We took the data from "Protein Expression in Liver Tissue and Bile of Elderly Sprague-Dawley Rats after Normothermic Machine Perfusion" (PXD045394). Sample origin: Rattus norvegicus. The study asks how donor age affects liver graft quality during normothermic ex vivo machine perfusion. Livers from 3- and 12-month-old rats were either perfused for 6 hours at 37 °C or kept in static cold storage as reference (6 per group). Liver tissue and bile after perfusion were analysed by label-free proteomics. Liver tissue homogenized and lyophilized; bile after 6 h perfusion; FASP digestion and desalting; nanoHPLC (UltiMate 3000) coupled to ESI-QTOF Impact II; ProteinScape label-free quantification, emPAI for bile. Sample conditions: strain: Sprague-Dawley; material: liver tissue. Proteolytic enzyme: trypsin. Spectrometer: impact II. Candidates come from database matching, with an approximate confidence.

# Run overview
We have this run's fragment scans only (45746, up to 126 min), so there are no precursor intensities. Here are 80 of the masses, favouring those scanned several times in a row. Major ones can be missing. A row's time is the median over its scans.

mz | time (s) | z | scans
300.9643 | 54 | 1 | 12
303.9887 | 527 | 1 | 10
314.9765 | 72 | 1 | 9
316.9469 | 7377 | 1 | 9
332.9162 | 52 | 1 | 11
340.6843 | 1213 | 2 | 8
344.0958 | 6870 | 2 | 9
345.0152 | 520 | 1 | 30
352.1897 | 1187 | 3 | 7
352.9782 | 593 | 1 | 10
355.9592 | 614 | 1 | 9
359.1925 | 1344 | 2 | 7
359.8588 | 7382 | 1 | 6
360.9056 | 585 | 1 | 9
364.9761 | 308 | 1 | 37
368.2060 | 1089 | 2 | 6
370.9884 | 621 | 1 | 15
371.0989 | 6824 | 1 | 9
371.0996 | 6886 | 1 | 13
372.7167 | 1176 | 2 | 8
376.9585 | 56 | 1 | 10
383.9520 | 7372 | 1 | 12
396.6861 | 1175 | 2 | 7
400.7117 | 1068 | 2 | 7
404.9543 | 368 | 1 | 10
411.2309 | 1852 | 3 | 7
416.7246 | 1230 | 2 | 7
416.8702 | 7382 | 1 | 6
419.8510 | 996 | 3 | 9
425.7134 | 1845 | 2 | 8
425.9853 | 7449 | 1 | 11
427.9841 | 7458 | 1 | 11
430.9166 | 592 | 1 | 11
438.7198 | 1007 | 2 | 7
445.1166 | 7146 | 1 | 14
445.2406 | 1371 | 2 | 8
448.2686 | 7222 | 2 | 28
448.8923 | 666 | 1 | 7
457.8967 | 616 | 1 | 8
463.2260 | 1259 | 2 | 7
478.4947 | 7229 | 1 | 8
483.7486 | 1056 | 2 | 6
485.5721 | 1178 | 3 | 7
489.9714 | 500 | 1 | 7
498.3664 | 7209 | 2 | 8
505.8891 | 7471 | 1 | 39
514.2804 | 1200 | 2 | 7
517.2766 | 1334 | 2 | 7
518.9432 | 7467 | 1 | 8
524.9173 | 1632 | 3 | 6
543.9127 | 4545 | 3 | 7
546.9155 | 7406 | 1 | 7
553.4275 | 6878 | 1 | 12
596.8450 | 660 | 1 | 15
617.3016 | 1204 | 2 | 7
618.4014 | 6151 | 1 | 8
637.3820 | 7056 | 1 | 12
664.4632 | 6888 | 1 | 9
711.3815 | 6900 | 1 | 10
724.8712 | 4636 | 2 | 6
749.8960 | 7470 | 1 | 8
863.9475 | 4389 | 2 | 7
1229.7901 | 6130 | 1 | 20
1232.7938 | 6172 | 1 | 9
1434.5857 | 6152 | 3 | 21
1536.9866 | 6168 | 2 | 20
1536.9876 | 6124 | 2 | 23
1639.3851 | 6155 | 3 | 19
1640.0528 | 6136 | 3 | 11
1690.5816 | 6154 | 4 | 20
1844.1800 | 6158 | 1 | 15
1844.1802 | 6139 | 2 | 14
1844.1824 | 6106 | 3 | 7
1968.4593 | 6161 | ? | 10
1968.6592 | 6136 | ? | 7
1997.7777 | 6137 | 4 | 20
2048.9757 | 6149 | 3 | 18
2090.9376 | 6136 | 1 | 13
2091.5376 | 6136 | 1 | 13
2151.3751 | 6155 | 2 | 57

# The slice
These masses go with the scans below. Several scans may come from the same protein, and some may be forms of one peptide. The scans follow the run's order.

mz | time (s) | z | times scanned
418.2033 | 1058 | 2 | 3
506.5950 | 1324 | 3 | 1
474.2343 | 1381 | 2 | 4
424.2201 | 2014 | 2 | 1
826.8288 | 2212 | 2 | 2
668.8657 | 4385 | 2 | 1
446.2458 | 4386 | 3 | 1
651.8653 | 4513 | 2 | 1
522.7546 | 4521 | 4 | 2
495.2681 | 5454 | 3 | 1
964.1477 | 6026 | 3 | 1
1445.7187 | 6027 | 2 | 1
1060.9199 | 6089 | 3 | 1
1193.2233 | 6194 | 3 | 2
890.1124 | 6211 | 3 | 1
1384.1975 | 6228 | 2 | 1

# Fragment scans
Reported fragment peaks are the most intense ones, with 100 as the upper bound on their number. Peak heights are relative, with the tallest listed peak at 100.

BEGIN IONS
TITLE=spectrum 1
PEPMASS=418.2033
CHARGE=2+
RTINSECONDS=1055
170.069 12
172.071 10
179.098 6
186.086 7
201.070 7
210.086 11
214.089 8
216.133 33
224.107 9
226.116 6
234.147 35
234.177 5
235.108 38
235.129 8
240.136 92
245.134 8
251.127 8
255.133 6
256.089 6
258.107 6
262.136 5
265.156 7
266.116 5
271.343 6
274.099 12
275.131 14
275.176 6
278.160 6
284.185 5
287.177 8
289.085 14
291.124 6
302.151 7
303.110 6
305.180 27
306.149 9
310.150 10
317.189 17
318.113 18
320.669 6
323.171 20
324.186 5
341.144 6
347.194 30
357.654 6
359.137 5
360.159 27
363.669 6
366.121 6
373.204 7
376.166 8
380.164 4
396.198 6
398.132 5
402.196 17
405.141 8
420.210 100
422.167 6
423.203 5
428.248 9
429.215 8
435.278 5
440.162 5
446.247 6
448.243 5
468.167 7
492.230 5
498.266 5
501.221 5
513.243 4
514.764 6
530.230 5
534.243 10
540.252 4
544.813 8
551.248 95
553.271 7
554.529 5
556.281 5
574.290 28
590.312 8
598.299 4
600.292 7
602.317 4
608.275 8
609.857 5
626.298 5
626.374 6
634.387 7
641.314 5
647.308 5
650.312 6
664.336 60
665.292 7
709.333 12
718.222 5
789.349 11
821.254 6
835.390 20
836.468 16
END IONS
Peptide: GNLMDASK - very strong, 98%
Source protein: Phosphoglucomutase-1 (Pgm1, P38652)
Peak annotations: 234.147 y_2 | 305.180 y_3 | 420.210 y_4 | 551.248 y_5 | 664.336 y_6 | 172.071 b_2 | 216.133 y_2-H2O | 402.196 y_4-H2O | 647.308 y_6-NH3 | 318.113 internal MDA | 360.159 internal LMD | 405.141 internal MDAS

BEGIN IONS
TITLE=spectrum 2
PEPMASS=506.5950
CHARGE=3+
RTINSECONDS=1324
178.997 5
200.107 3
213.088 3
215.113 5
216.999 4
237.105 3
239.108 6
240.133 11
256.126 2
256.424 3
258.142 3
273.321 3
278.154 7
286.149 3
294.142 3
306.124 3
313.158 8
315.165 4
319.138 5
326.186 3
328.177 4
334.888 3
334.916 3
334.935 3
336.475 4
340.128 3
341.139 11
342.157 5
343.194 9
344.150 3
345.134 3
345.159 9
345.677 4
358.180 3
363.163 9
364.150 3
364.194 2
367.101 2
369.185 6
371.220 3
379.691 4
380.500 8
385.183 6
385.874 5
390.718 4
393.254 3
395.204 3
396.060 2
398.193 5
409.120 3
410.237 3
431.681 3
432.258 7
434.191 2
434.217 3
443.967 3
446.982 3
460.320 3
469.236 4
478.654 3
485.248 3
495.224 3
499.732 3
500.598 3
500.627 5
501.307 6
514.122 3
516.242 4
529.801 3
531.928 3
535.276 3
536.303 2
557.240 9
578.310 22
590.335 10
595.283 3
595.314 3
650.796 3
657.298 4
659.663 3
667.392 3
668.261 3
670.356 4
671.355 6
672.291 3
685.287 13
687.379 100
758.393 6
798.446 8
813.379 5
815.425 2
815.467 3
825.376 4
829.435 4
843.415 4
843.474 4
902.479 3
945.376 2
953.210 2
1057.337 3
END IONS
Peptide: QAYPDQKPGTSGLR - moderate, 80% or another sequence or form - very weak, 20%
Source protein: Phosphoglucomutase-1 (Pgm1, P38652), if the peptide is right
Peak annotations: 432.258 y_4 | 590.335 y_6 | 687.379 y_7 | 815.467 y_8 | 578.310 y_11++ | 385.874 y_11+++ | 200.107 b_2 | 363.163 b_3 | 670.356 y_7-NH3 | 798.446 y_8-NH3 | 345.159 b_3-H2O | 557.240 b_5-H2O | 685.287 b_6-H2O | 813.379 b_7-H2O | 500.598 parent-H2O+++

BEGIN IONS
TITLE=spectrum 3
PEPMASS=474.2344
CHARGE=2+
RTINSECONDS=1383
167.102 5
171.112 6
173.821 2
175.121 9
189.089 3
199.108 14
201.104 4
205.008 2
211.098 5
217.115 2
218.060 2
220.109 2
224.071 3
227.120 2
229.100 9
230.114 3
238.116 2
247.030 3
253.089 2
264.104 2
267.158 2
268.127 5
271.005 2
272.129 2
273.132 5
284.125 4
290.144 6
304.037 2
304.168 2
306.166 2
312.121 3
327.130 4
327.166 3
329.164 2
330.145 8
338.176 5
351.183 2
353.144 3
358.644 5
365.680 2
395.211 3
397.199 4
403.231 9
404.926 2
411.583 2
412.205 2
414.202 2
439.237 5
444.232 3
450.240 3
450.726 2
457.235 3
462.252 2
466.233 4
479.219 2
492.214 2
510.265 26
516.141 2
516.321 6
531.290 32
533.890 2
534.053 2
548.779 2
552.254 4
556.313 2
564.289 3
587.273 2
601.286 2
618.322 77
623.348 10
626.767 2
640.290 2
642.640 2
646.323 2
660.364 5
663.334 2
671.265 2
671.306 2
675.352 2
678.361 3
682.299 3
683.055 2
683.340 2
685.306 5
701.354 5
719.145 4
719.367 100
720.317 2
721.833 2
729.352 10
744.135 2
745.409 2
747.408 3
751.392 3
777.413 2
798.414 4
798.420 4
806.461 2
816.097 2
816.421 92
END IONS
Peptide: MPTSGALDR - very strong, 99%
Source protein: Phosphoglucomutase-1 (Pgm1, P38652)
Peak annotations: 175.121 y_1 | 290.144 y_2 | 403.231 y_3 | 531.290 y_5 | 618.322 y_6 | 719.367 y_7 | 816.421 y_8 | 229.100 b_2 | 330.145 b_3 | 457.235 y_4-NH3 | 601.286 y_6-NH3 | 701.354 y_7-H2O | 351.183 y_7-H2O++ | 798.414 y_8-H2O | 201.104 a_2 | 171.112 internal PT-CO | 189.089 internal TS | 199.108 internal PT

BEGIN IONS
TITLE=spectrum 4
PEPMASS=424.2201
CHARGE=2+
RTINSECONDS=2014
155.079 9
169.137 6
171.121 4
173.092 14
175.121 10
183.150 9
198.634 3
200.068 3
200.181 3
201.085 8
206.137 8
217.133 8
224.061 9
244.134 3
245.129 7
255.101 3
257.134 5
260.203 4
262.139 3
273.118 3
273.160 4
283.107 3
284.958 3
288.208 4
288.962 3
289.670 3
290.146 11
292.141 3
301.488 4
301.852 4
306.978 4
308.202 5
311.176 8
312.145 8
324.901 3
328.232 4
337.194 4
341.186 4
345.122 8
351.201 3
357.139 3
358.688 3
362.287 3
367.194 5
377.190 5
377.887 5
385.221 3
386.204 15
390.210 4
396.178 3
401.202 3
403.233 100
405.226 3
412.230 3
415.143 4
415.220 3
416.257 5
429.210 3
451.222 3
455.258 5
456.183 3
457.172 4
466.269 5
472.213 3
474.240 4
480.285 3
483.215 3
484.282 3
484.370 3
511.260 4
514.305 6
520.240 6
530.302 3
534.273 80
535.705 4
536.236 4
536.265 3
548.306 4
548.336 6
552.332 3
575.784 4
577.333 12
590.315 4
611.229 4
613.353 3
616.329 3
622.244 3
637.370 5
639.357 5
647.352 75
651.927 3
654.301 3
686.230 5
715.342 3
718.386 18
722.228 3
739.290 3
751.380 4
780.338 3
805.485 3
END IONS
Peptide: EALMLDR - very strong, 99%
Source protein: Phosphoglucomutase-1 (Pgm1, P38652)
Peak annotations: 175.121 y_1 | 290.146 y_2 | 403.233 y_3 | 534.273 y_4 | 647.352 y_5 | 718.386 y_6 | 201.085 b_2 | 273.118 y_2-NH3 | 385.221 y_3-H2O | 386.204 y_3-NH3 | 173.092 a_2 | 415.220 parent-H2O++ | 245.129 internal LM

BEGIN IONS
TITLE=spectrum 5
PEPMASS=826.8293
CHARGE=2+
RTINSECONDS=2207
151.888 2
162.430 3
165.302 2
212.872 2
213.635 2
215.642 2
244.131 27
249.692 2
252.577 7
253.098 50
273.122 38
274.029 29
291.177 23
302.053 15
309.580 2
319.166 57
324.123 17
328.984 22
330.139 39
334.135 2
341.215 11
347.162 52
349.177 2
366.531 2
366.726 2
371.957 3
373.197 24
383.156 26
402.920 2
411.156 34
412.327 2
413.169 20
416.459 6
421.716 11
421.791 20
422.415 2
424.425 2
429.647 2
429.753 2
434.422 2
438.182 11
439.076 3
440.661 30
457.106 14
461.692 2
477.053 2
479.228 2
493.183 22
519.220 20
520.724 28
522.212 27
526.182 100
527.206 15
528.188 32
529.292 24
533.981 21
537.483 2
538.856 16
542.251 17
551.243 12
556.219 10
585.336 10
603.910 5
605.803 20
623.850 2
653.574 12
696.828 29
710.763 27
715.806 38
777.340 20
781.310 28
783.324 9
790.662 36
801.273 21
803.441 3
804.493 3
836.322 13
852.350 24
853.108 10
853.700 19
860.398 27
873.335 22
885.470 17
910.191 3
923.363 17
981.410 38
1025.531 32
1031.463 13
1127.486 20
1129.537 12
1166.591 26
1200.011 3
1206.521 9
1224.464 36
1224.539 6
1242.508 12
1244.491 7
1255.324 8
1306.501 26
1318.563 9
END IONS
Peptide: SGEHDFGAAFDGDGDR - strong, 90%
Source protein: Phosphoglucomutase-1 (Pgm1, P38652)
Peak annotations: 347.162 y_3 | 519.220 y_5 | 781.310 y_7 | 852.350 y_8 | 1127.486 y_11 | 1242.508 y_12 | 783.324 y_15++ | 411.156 b_4 | 526.182 b_5 | 1306.501 b_13 | 273.122 y_2-NH3 | 330.139 y_3-NH3

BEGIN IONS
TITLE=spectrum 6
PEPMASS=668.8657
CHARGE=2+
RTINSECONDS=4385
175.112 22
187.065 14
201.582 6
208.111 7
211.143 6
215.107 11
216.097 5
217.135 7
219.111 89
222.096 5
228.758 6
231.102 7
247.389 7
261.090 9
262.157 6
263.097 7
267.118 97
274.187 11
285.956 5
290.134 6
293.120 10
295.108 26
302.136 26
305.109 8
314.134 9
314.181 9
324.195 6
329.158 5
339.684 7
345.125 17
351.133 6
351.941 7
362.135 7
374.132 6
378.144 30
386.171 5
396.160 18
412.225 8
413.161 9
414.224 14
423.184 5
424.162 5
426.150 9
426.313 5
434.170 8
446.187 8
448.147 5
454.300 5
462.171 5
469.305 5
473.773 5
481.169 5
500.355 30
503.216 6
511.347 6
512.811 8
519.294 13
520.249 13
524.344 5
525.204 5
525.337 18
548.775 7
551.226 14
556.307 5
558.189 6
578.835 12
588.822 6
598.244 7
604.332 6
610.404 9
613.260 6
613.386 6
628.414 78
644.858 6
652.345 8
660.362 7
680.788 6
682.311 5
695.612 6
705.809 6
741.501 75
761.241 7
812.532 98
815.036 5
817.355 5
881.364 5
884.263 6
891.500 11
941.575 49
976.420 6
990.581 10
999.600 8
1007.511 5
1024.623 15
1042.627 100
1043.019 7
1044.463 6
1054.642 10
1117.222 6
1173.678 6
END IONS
Peptide: YMTEAIQLIVR - very strong, 99%
Source protein: Phosphoglucomutase-1 (Pgm1, P38652)
Peak annotations: 274.187 y_2 | 500.355 y_4 | 628.414 y_5 | 741.501 y_6 | 812.532 y_7 | 941.575 y_8 | 1042.627 y_9 | 1173.678 y_10 | 295.108 b_2 | 396.160 b_3 | 525.204 b_4 | 1024.623 y_9-H2O | 512.811 y_9-H2O++ | 378.144 b_3-H2O | 267.118 a_2 | 660.362 parent-NH3++ | 302.136 internal TEA | 454.300 internal QLIV

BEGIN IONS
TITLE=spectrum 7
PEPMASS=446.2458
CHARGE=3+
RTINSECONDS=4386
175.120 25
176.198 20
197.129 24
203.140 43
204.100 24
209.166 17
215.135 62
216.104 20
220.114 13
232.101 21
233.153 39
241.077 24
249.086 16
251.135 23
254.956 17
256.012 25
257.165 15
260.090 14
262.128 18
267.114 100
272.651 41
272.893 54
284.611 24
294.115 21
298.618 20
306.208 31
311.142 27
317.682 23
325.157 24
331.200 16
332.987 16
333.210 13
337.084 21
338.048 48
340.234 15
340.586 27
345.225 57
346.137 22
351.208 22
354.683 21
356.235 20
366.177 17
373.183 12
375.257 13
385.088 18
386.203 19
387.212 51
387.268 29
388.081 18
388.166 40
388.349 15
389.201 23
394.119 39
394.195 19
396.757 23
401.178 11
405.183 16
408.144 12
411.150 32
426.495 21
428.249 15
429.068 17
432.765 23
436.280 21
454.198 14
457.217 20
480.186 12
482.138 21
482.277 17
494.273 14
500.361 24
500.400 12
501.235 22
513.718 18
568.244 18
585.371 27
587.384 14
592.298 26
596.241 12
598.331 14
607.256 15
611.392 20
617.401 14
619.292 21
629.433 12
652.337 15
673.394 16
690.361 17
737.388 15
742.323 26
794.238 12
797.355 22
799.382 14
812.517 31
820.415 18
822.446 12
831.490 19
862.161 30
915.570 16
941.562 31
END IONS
Peptide: YMTEAIQLIVR - weak, 55% or another sequence or form - weak, 45%
Source protein: Phosphoglucomutase-1 (Pgm1, P38652), if the peptide is right
Peak annotations: 175.120 y_1 | 387.268 y_3 | 500.361 y_4 | 941.562 y_8 | 596.241 b_5 | 257.165 y_2-NH3 | 611.392 y_5-NH3 | 267.114 a_2 | 568.244 a_5

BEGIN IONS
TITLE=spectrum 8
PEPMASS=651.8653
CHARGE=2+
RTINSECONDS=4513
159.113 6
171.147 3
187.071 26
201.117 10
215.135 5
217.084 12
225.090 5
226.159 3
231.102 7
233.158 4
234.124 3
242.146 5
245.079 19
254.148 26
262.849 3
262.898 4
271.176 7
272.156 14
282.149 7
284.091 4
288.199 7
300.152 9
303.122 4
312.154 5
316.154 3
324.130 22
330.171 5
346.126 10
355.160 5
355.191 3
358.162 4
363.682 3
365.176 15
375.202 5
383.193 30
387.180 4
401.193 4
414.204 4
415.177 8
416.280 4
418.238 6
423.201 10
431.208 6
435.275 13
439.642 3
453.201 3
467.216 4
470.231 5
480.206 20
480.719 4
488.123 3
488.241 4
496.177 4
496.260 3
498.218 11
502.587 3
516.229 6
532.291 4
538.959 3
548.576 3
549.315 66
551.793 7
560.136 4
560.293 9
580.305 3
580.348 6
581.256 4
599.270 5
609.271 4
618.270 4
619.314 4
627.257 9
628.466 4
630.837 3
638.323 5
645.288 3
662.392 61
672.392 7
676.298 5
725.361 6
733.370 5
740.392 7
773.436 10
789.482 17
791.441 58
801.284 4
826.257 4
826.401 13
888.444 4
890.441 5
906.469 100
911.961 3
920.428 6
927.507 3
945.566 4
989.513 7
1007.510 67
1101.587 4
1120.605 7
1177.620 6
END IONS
Peptide: none found

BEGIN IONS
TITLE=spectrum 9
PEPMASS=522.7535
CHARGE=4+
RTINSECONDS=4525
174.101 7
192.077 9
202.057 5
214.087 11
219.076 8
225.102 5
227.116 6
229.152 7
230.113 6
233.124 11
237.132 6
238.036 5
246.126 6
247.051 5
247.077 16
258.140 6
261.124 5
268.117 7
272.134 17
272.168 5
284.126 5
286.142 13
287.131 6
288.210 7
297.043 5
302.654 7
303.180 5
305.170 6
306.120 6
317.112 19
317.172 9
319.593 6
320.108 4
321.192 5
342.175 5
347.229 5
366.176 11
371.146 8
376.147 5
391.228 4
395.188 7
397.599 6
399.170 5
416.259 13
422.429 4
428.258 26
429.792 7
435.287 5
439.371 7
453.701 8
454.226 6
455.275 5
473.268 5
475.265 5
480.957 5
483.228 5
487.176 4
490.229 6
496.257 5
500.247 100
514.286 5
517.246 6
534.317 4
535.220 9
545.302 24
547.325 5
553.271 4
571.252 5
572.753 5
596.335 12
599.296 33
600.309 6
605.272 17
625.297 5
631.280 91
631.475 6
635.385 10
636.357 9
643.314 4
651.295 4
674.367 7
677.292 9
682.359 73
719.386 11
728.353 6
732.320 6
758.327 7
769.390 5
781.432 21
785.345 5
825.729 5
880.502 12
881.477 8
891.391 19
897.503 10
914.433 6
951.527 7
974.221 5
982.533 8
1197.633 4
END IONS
Peptide: DRLDMPYMDAVVHEIQR - very strong, 99%
Source protein: Cytochrome P450 2E1 (Cyp2e1, P05182)
Peak annotations: 303.180 y_2 | 416.259 y_3 | 545.302 y_4 | 682.359 y_5 | 781.432 y_6 | 880.502 y_7 | 951.527 y_8 | 599.296 y_10++ | 454.226 y_11+++ | 272.134 b_2 | 500.247 b_4 | 631.280 b_5 | 728.353 b_6 | 891.391 b_7 | 483.228 b_4-NH3 | 237.132 internal VH | 261.124 internal PY | 366.176 internal VHE | 677.292 internal PYMDAV

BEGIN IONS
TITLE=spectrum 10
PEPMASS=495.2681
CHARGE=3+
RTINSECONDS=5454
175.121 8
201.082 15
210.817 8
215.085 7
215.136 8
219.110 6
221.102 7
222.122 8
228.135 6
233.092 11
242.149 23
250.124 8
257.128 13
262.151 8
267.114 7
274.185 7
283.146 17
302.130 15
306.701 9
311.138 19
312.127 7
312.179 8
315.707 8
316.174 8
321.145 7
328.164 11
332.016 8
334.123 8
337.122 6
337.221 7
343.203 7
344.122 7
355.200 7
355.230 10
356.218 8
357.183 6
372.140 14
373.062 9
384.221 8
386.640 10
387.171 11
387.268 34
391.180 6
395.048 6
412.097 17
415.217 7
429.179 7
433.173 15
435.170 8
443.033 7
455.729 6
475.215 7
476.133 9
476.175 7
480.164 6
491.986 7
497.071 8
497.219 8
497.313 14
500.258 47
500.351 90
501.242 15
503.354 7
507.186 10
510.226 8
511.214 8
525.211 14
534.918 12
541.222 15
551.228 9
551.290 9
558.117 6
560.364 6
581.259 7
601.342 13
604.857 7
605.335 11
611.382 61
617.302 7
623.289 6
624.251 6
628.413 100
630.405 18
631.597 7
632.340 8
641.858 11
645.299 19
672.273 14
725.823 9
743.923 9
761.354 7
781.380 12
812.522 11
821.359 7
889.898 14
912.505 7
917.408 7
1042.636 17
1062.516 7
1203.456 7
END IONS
Against scan 6, the neutral mass is about 147.07 Da heavier. Shared peaks include that scan's y_2, y_4, y_5, y_7 and y_9. Moved by the same mass: scan 6's b_4 to 672.273 (b_5 here).
Peptide: FYMTEAIQLIVR - very strong, 99%
Source protein: Phosphoglucomutase-1 (Pgm1, P38652)
Peak annotations: 175.121 y_1 | 274.185 y_2 | 387.268 y_3 | 500.351 y_4 | 628.413 y_5 | 812.522 y_7 | 1042.636 y_9 | 311.138 b_2 | 672.273 b_5 | 611.382 y_5-NH3 | 525.211 b_4-H2O | 283.146 a_2 | 415.217 internal TEAI | 433.173 internal MTEA

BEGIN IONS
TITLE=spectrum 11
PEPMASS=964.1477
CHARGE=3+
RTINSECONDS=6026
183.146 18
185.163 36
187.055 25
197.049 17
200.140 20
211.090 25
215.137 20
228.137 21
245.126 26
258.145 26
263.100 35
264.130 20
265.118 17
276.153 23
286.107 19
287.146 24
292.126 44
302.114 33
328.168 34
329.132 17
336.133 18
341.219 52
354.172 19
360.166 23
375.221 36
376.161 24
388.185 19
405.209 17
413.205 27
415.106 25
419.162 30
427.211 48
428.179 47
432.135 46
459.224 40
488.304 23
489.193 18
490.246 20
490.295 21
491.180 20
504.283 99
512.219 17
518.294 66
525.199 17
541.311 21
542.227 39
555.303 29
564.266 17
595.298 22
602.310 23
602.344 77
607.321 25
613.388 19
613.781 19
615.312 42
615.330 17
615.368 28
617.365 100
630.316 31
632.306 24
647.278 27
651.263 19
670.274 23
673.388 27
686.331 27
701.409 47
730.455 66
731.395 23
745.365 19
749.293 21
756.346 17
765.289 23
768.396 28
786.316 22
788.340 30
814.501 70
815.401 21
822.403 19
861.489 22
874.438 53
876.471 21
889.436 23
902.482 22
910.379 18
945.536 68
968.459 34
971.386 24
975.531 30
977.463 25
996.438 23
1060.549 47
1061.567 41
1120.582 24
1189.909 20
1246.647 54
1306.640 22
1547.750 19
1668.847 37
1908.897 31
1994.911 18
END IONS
Peptide: LVQYLLMNPTNDGGQWDMLVNIVEK - very strong, 99%
Source protein: Bleomycin hydrolase (Blmh, P70645)
Peak annotations: 276.153 y_2 | 375.221 y_3 | 488.304 y_4 | 602.344 y_5 | 701.409 y_6 | 814.501 y_7 | 945.536 y_8 | 1246.647 y_10 | 341.219 b_3 | 504.283 b_4 | 617.365 b_5 | 730.455 b_6 | 861.489 b_7 | 975.531 b_8 | 258.145 y_2-H2O | 615.312 y_10-NH3++ | 185.163 a_2 | 428.179 internal PTND | 459.224 internal DMLV | 518.294 internal QYLL

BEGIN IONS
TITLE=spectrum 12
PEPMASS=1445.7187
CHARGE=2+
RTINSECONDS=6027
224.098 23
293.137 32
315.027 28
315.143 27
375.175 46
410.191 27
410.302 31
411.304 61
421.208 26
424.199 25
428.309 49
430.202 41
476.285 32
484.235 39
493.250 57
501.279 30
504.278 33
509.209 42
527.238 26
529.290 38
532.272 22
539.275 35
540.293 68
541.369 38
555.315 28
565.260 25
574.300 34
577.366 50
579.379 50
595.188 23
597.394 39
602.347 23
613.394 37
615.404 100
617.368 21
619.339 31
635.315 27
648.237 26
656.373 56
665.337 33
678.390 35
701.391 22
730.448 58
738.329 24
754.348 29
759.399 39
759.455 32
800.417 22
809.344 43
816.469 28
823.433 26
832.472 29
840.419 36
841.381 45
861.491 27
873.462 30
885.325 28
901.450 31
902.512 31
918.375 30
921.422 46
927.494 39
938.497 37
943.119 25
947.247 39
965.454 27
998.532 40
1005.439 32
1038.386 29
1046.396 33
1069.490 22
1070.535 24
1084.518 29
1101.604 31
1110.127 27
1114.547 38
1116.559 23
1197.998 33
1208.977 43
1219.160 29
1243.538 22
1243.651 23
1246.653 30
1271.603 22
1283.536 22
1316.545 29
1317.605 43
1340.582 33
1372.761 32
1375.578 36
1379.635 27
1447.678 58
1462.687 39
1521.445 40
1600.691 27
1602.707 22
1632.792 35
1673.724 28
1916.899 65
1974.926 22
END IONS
The same neutral mass as scan 11, in a different charge state and at about the same time. Shared peaks include that scan's b_4, b_5, b_6, b_7, y_5 and y_10.
Peptide: LVQYLLMNPTNDGGQWDMLVNIVEK - strong, 90%
Source protein: Bleomycin hydrolase (Blmh, P70645)
Peak annotations: 602.347 y_5 | 1246.653 y_10 | 504.278 b_4 | 617.368 b_5 | 730.448 b_6 | 861.491 b_7 | 476.285 a_4

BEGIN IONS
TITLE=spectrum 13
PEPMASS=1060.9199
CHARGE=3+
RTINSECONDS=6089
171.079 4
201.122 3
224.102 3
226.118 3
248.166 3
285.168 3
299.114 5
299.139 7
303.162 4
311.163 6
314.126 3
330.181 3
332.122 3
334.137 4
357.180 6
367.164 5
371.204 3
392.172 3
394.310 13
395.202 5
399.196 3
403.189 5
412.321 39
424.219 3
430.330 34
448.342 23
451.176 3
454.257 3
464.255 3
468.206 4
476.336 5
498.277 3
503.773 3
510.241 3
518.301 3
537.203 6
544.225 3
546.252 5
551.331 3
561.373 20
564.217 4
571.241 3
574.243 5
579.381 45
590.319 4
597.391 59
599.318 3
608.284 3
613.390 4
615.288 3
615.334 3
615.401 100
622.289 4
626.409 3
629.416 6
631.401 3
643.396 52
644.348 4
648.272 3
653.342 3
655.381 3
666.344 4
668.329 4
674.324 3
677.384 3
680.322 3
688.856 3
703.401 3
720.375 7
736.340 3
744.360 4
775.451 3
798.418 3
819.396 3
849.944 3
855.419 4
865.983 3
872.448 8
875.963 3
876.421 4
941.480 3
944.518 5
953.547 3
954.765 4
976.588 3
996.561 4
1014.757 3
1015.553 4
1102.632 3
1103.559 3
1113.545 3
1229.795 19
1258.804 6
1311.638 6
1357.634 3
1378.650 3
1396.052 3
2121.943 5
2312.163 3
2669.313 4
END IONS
Peptide: unassigned

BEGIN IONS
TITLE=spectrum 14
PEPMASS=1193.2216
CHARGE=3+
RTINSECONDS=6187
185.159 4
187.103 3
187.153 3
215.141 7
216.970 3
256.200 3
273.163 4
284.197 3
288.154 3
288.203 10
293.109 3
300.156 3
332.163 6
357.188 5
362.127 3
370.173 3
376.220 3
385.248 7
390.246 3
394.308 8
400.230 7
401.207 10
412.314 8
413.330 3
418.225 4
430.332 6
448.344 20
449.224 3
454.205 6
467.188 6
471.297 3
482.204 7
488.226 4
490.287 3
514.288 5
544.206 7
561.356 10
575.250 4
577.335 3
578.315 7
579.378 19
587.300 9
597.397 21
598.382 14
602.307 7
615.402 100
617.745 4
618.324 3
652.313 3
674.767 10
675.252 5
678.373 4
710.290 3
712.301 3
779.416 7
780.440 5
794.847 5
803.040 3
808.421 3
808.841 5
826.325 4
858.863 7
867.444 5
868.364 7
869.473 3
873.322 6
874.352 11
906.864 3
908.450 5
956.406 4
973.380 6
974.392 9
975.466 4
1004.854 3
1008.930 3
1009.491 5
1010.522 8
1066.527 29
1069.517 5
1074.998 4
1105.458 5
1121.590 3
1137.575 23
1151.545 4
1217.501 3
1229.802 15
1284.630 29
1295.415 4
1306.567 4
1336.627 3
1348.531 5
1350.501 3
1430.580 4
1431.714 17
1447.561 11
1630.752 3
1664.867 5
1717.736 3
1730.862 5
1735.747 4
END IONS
Peptide: HSQEPMYTMENVSVTLADLFFAGTETTSTTLR - strong, 90%
Source protein: Cytochrome P450 2E1 (Cyp2e1, P05182)
Peak annotations: 288.203 y_2 | 577.335 y_5 | 678.373 y_6 | 779.416 y_7 | 1066.527 y_10 | 1137.575 y_11 | 1284.630 y_12 | 1431.714 y_13 | 1730.862 y_16 | 482.204 b_4 | 710.290 b_6 | 974.392 b_8 | 1105.458 b_9 | 617.745 b_10++ | 1348.531 b_11 | 674.767 b_11++ | 956.406 b_8-H2O | 1430.580 b_12-NH3 | 808.841 b_14-NH3++ | 1717.736 b_15-NH3 | 858.863 b_15-H2O++ | 1008.930 b_18-NH3++ | 454.205 a_4 | 288.154 internal SVT | 300.156 internal LAD

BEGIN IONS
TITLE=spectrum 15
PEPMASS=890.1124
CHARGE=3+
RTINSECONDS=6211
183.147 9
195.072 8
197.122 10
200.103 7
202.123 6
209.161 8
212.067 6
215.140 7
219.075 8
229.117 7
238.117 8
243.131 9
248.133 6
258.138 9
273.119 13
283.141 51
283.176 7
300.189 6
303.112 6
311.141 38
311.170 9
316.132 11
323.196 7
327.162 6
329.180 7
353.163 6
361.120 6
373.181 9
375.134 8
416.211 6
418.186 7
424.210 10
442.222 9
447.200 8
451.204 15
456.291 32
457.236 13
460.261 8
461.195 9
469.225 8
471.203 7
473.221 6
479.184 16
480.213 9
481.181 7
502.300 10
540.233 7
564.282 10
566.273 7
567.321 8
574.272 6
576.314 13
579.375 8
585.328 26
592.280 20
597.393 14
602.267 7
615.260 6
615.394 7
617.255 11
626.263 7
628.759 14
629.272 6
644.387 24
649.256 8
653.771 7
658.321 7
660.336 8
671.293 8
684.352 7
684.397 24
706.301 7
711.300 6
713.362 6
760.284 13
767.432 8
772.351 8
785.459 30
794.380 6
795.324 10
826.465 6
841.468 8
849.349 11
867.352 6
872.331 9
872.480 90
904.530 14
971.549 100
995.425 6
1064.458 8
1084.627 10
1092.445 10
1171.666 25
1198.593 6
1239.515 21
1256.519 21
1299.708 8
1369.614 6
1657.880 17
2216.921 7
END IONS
Peptide: FQGNANYAENFIQSIVSTVEPALR - very strong, 99%
Source protein: Phosphoglucomutase-1 (Pgm1, P38652)
Peak annotations: 456.291 y_4 | 585.328 y_5 | 684.397 y_6 | 785.459 y_7 | 872.480 y_8 | 971.549 y_9 | 1084.627 y_10 | 1171.666 y_11 | 1299.708 y_12 | 447.200 b_4 | 995.425 b_9 | 1256.519 b_11 | 1369.614 b_12 | 567.321 y_5-H2O | 767.432 y_7-H2O | 316.132 b_3-NH3 | 615.260 b_6-NH3 | 849.349 b_8-NH3 | 1092.445 b_10-NH3 | 1239.515 b_11-NH3 | 300.189 internal SIV | 311.170 internal IQS-H2O | 329.180 internal IQS

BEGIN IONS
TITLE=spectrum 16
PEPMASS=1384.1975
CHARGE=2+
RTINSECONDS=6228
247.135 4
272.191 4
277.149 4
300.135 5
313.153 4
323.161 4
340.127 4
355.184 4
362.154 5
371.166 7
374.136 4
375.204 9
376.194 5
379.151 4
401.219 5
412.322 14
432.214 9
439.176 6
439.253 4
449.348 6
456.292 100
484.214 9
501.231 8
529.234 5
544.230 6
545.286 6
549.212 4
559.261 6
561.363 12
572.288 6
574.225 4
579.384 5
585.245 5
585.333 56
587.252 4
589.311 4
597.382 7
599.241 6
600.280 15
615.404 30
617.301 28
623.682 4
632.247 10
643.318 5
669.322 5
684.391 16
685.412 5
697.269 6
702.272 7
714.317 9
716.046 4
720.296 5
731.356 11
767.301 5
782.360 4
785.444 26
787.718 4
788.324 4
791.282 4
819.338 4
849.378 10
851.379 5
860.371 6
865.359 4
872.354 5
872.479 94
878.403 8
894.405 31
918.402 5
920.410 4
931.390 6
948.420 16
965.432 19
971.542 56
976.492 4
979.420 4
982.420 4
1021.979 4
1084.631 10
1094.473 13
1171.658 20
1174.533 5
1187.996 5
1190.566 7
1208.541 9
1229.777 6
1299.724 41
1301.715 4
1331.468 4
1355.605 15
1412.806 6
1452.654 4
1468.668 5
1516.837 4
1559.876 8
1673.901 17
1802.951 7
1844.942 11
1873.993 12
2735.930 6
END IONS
Compared with scan 15, this peptide measures about 99.07 Da heavier. The peaks in common include scan 15's y_5, y_6, y_7, y_8, y_9, y_10, y_11 and y_12. Shifted by that mass: that scan's b_9 to 1094.473 (b_10 here), b_11 to 1355.605 (b_12 here), b_12 to 1468.668 (b_13 here).
Peptide: VFQGNANYAENFIQSIVSTVEPALR - very strong, 99%
Source protein: Phosphoglucomutase-1 (Pgm1, P38652)
Peak annotations: 456.292 y_4 | 585.333 y_5 | 684.391 y_6 | 785.444 y_7 | 872.479 y_8 | 971.542 y_9 | 1084.631 y_10 | 1171.658 y_11 | 1299.724 y_12 | 1412.806 y_13 | 1559.876 y_14 | 1673.901 y_15 | 1802.951 y_16 | 1873.993 y_17 | 375.204 b_3 | 617.301 b_6 | 731.356 b_7 | 894.405 b_8 | 965.432 b_9 | 1094.473 b_10 | 1208.541 b_11 | 1355.605 b_12 | 1468.668 b_13 | 529.234 b_5-NH3 | 600.280 b_6-NH3 | 714.317 b_7-NH3 | 948.420 b_9-NH3 | 589.311 a_6 | 371.166 internal QGNA

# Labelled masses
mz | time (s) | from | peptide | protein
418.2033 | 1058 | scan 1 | GNLMDASK | Pgm1
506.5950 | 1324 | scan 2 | QAYPDQKPGTSGLR (uncertain) | Pgm1, if the peptide is right
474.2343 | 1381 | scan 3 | MPTSGALDR | Pgm1
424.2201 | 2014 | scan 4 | EALMLDR | Pgm1
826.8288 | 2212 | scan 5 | SGEHDFGAAFDGDGDR | Pgm1
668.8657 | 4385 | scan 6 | YMTEAIQLIVR | Pgm1
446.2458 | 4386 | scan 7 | YMTEAIQLIVR (uncertain) | Pgm1, if the peptide is right
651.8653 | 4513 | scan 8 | unknown | -
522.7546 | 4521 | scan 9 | DRLDMPYMDAVVHEIQR | Cyp2e1
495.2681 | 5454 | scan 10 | FYMTEAIQLIVR | Pgm1
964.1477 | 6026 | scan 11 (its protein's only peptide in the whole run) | LVQYLLMNPTNDGGQWDMLVNIVEK | Blmh (rests on one peptide)
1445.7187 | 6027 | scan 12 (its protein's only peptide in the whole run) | LVQYLLMNPTNDGGQWDMLVNIVEK | Blmh (rests on one peptide)
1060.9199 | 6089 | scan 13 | unknown | -
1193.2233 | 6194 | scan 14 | HSQEPMYTMENVSVTLADLFFAGTETTSTTLR | Cyp2e1
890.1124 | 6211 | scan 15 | FQGNANYAENFIQSIVSTVEPALR | Pgm1
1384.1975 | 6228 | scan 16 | VFQGNANYAENFIQSIVSTVEPALR | Pgm1

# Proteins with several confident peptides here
- Scans 1, 3, 4, 5, 6, 10, 15 and 16: 8 peptides of Phosphoglucomutase-1 (Pgm1, P38652). These scans cover residues 28-52, 65-76, 278-293, 335-343, 363-370 and 446-452 of its 562 residues. Scans 2 and 7 may belong here too.
- Scans 9 and 14: 2 peptides of Cytochrome P450 2E1 (Cyp2e1, P05182). These scans cover residues 278-309 and 343-359 of its 493 residues.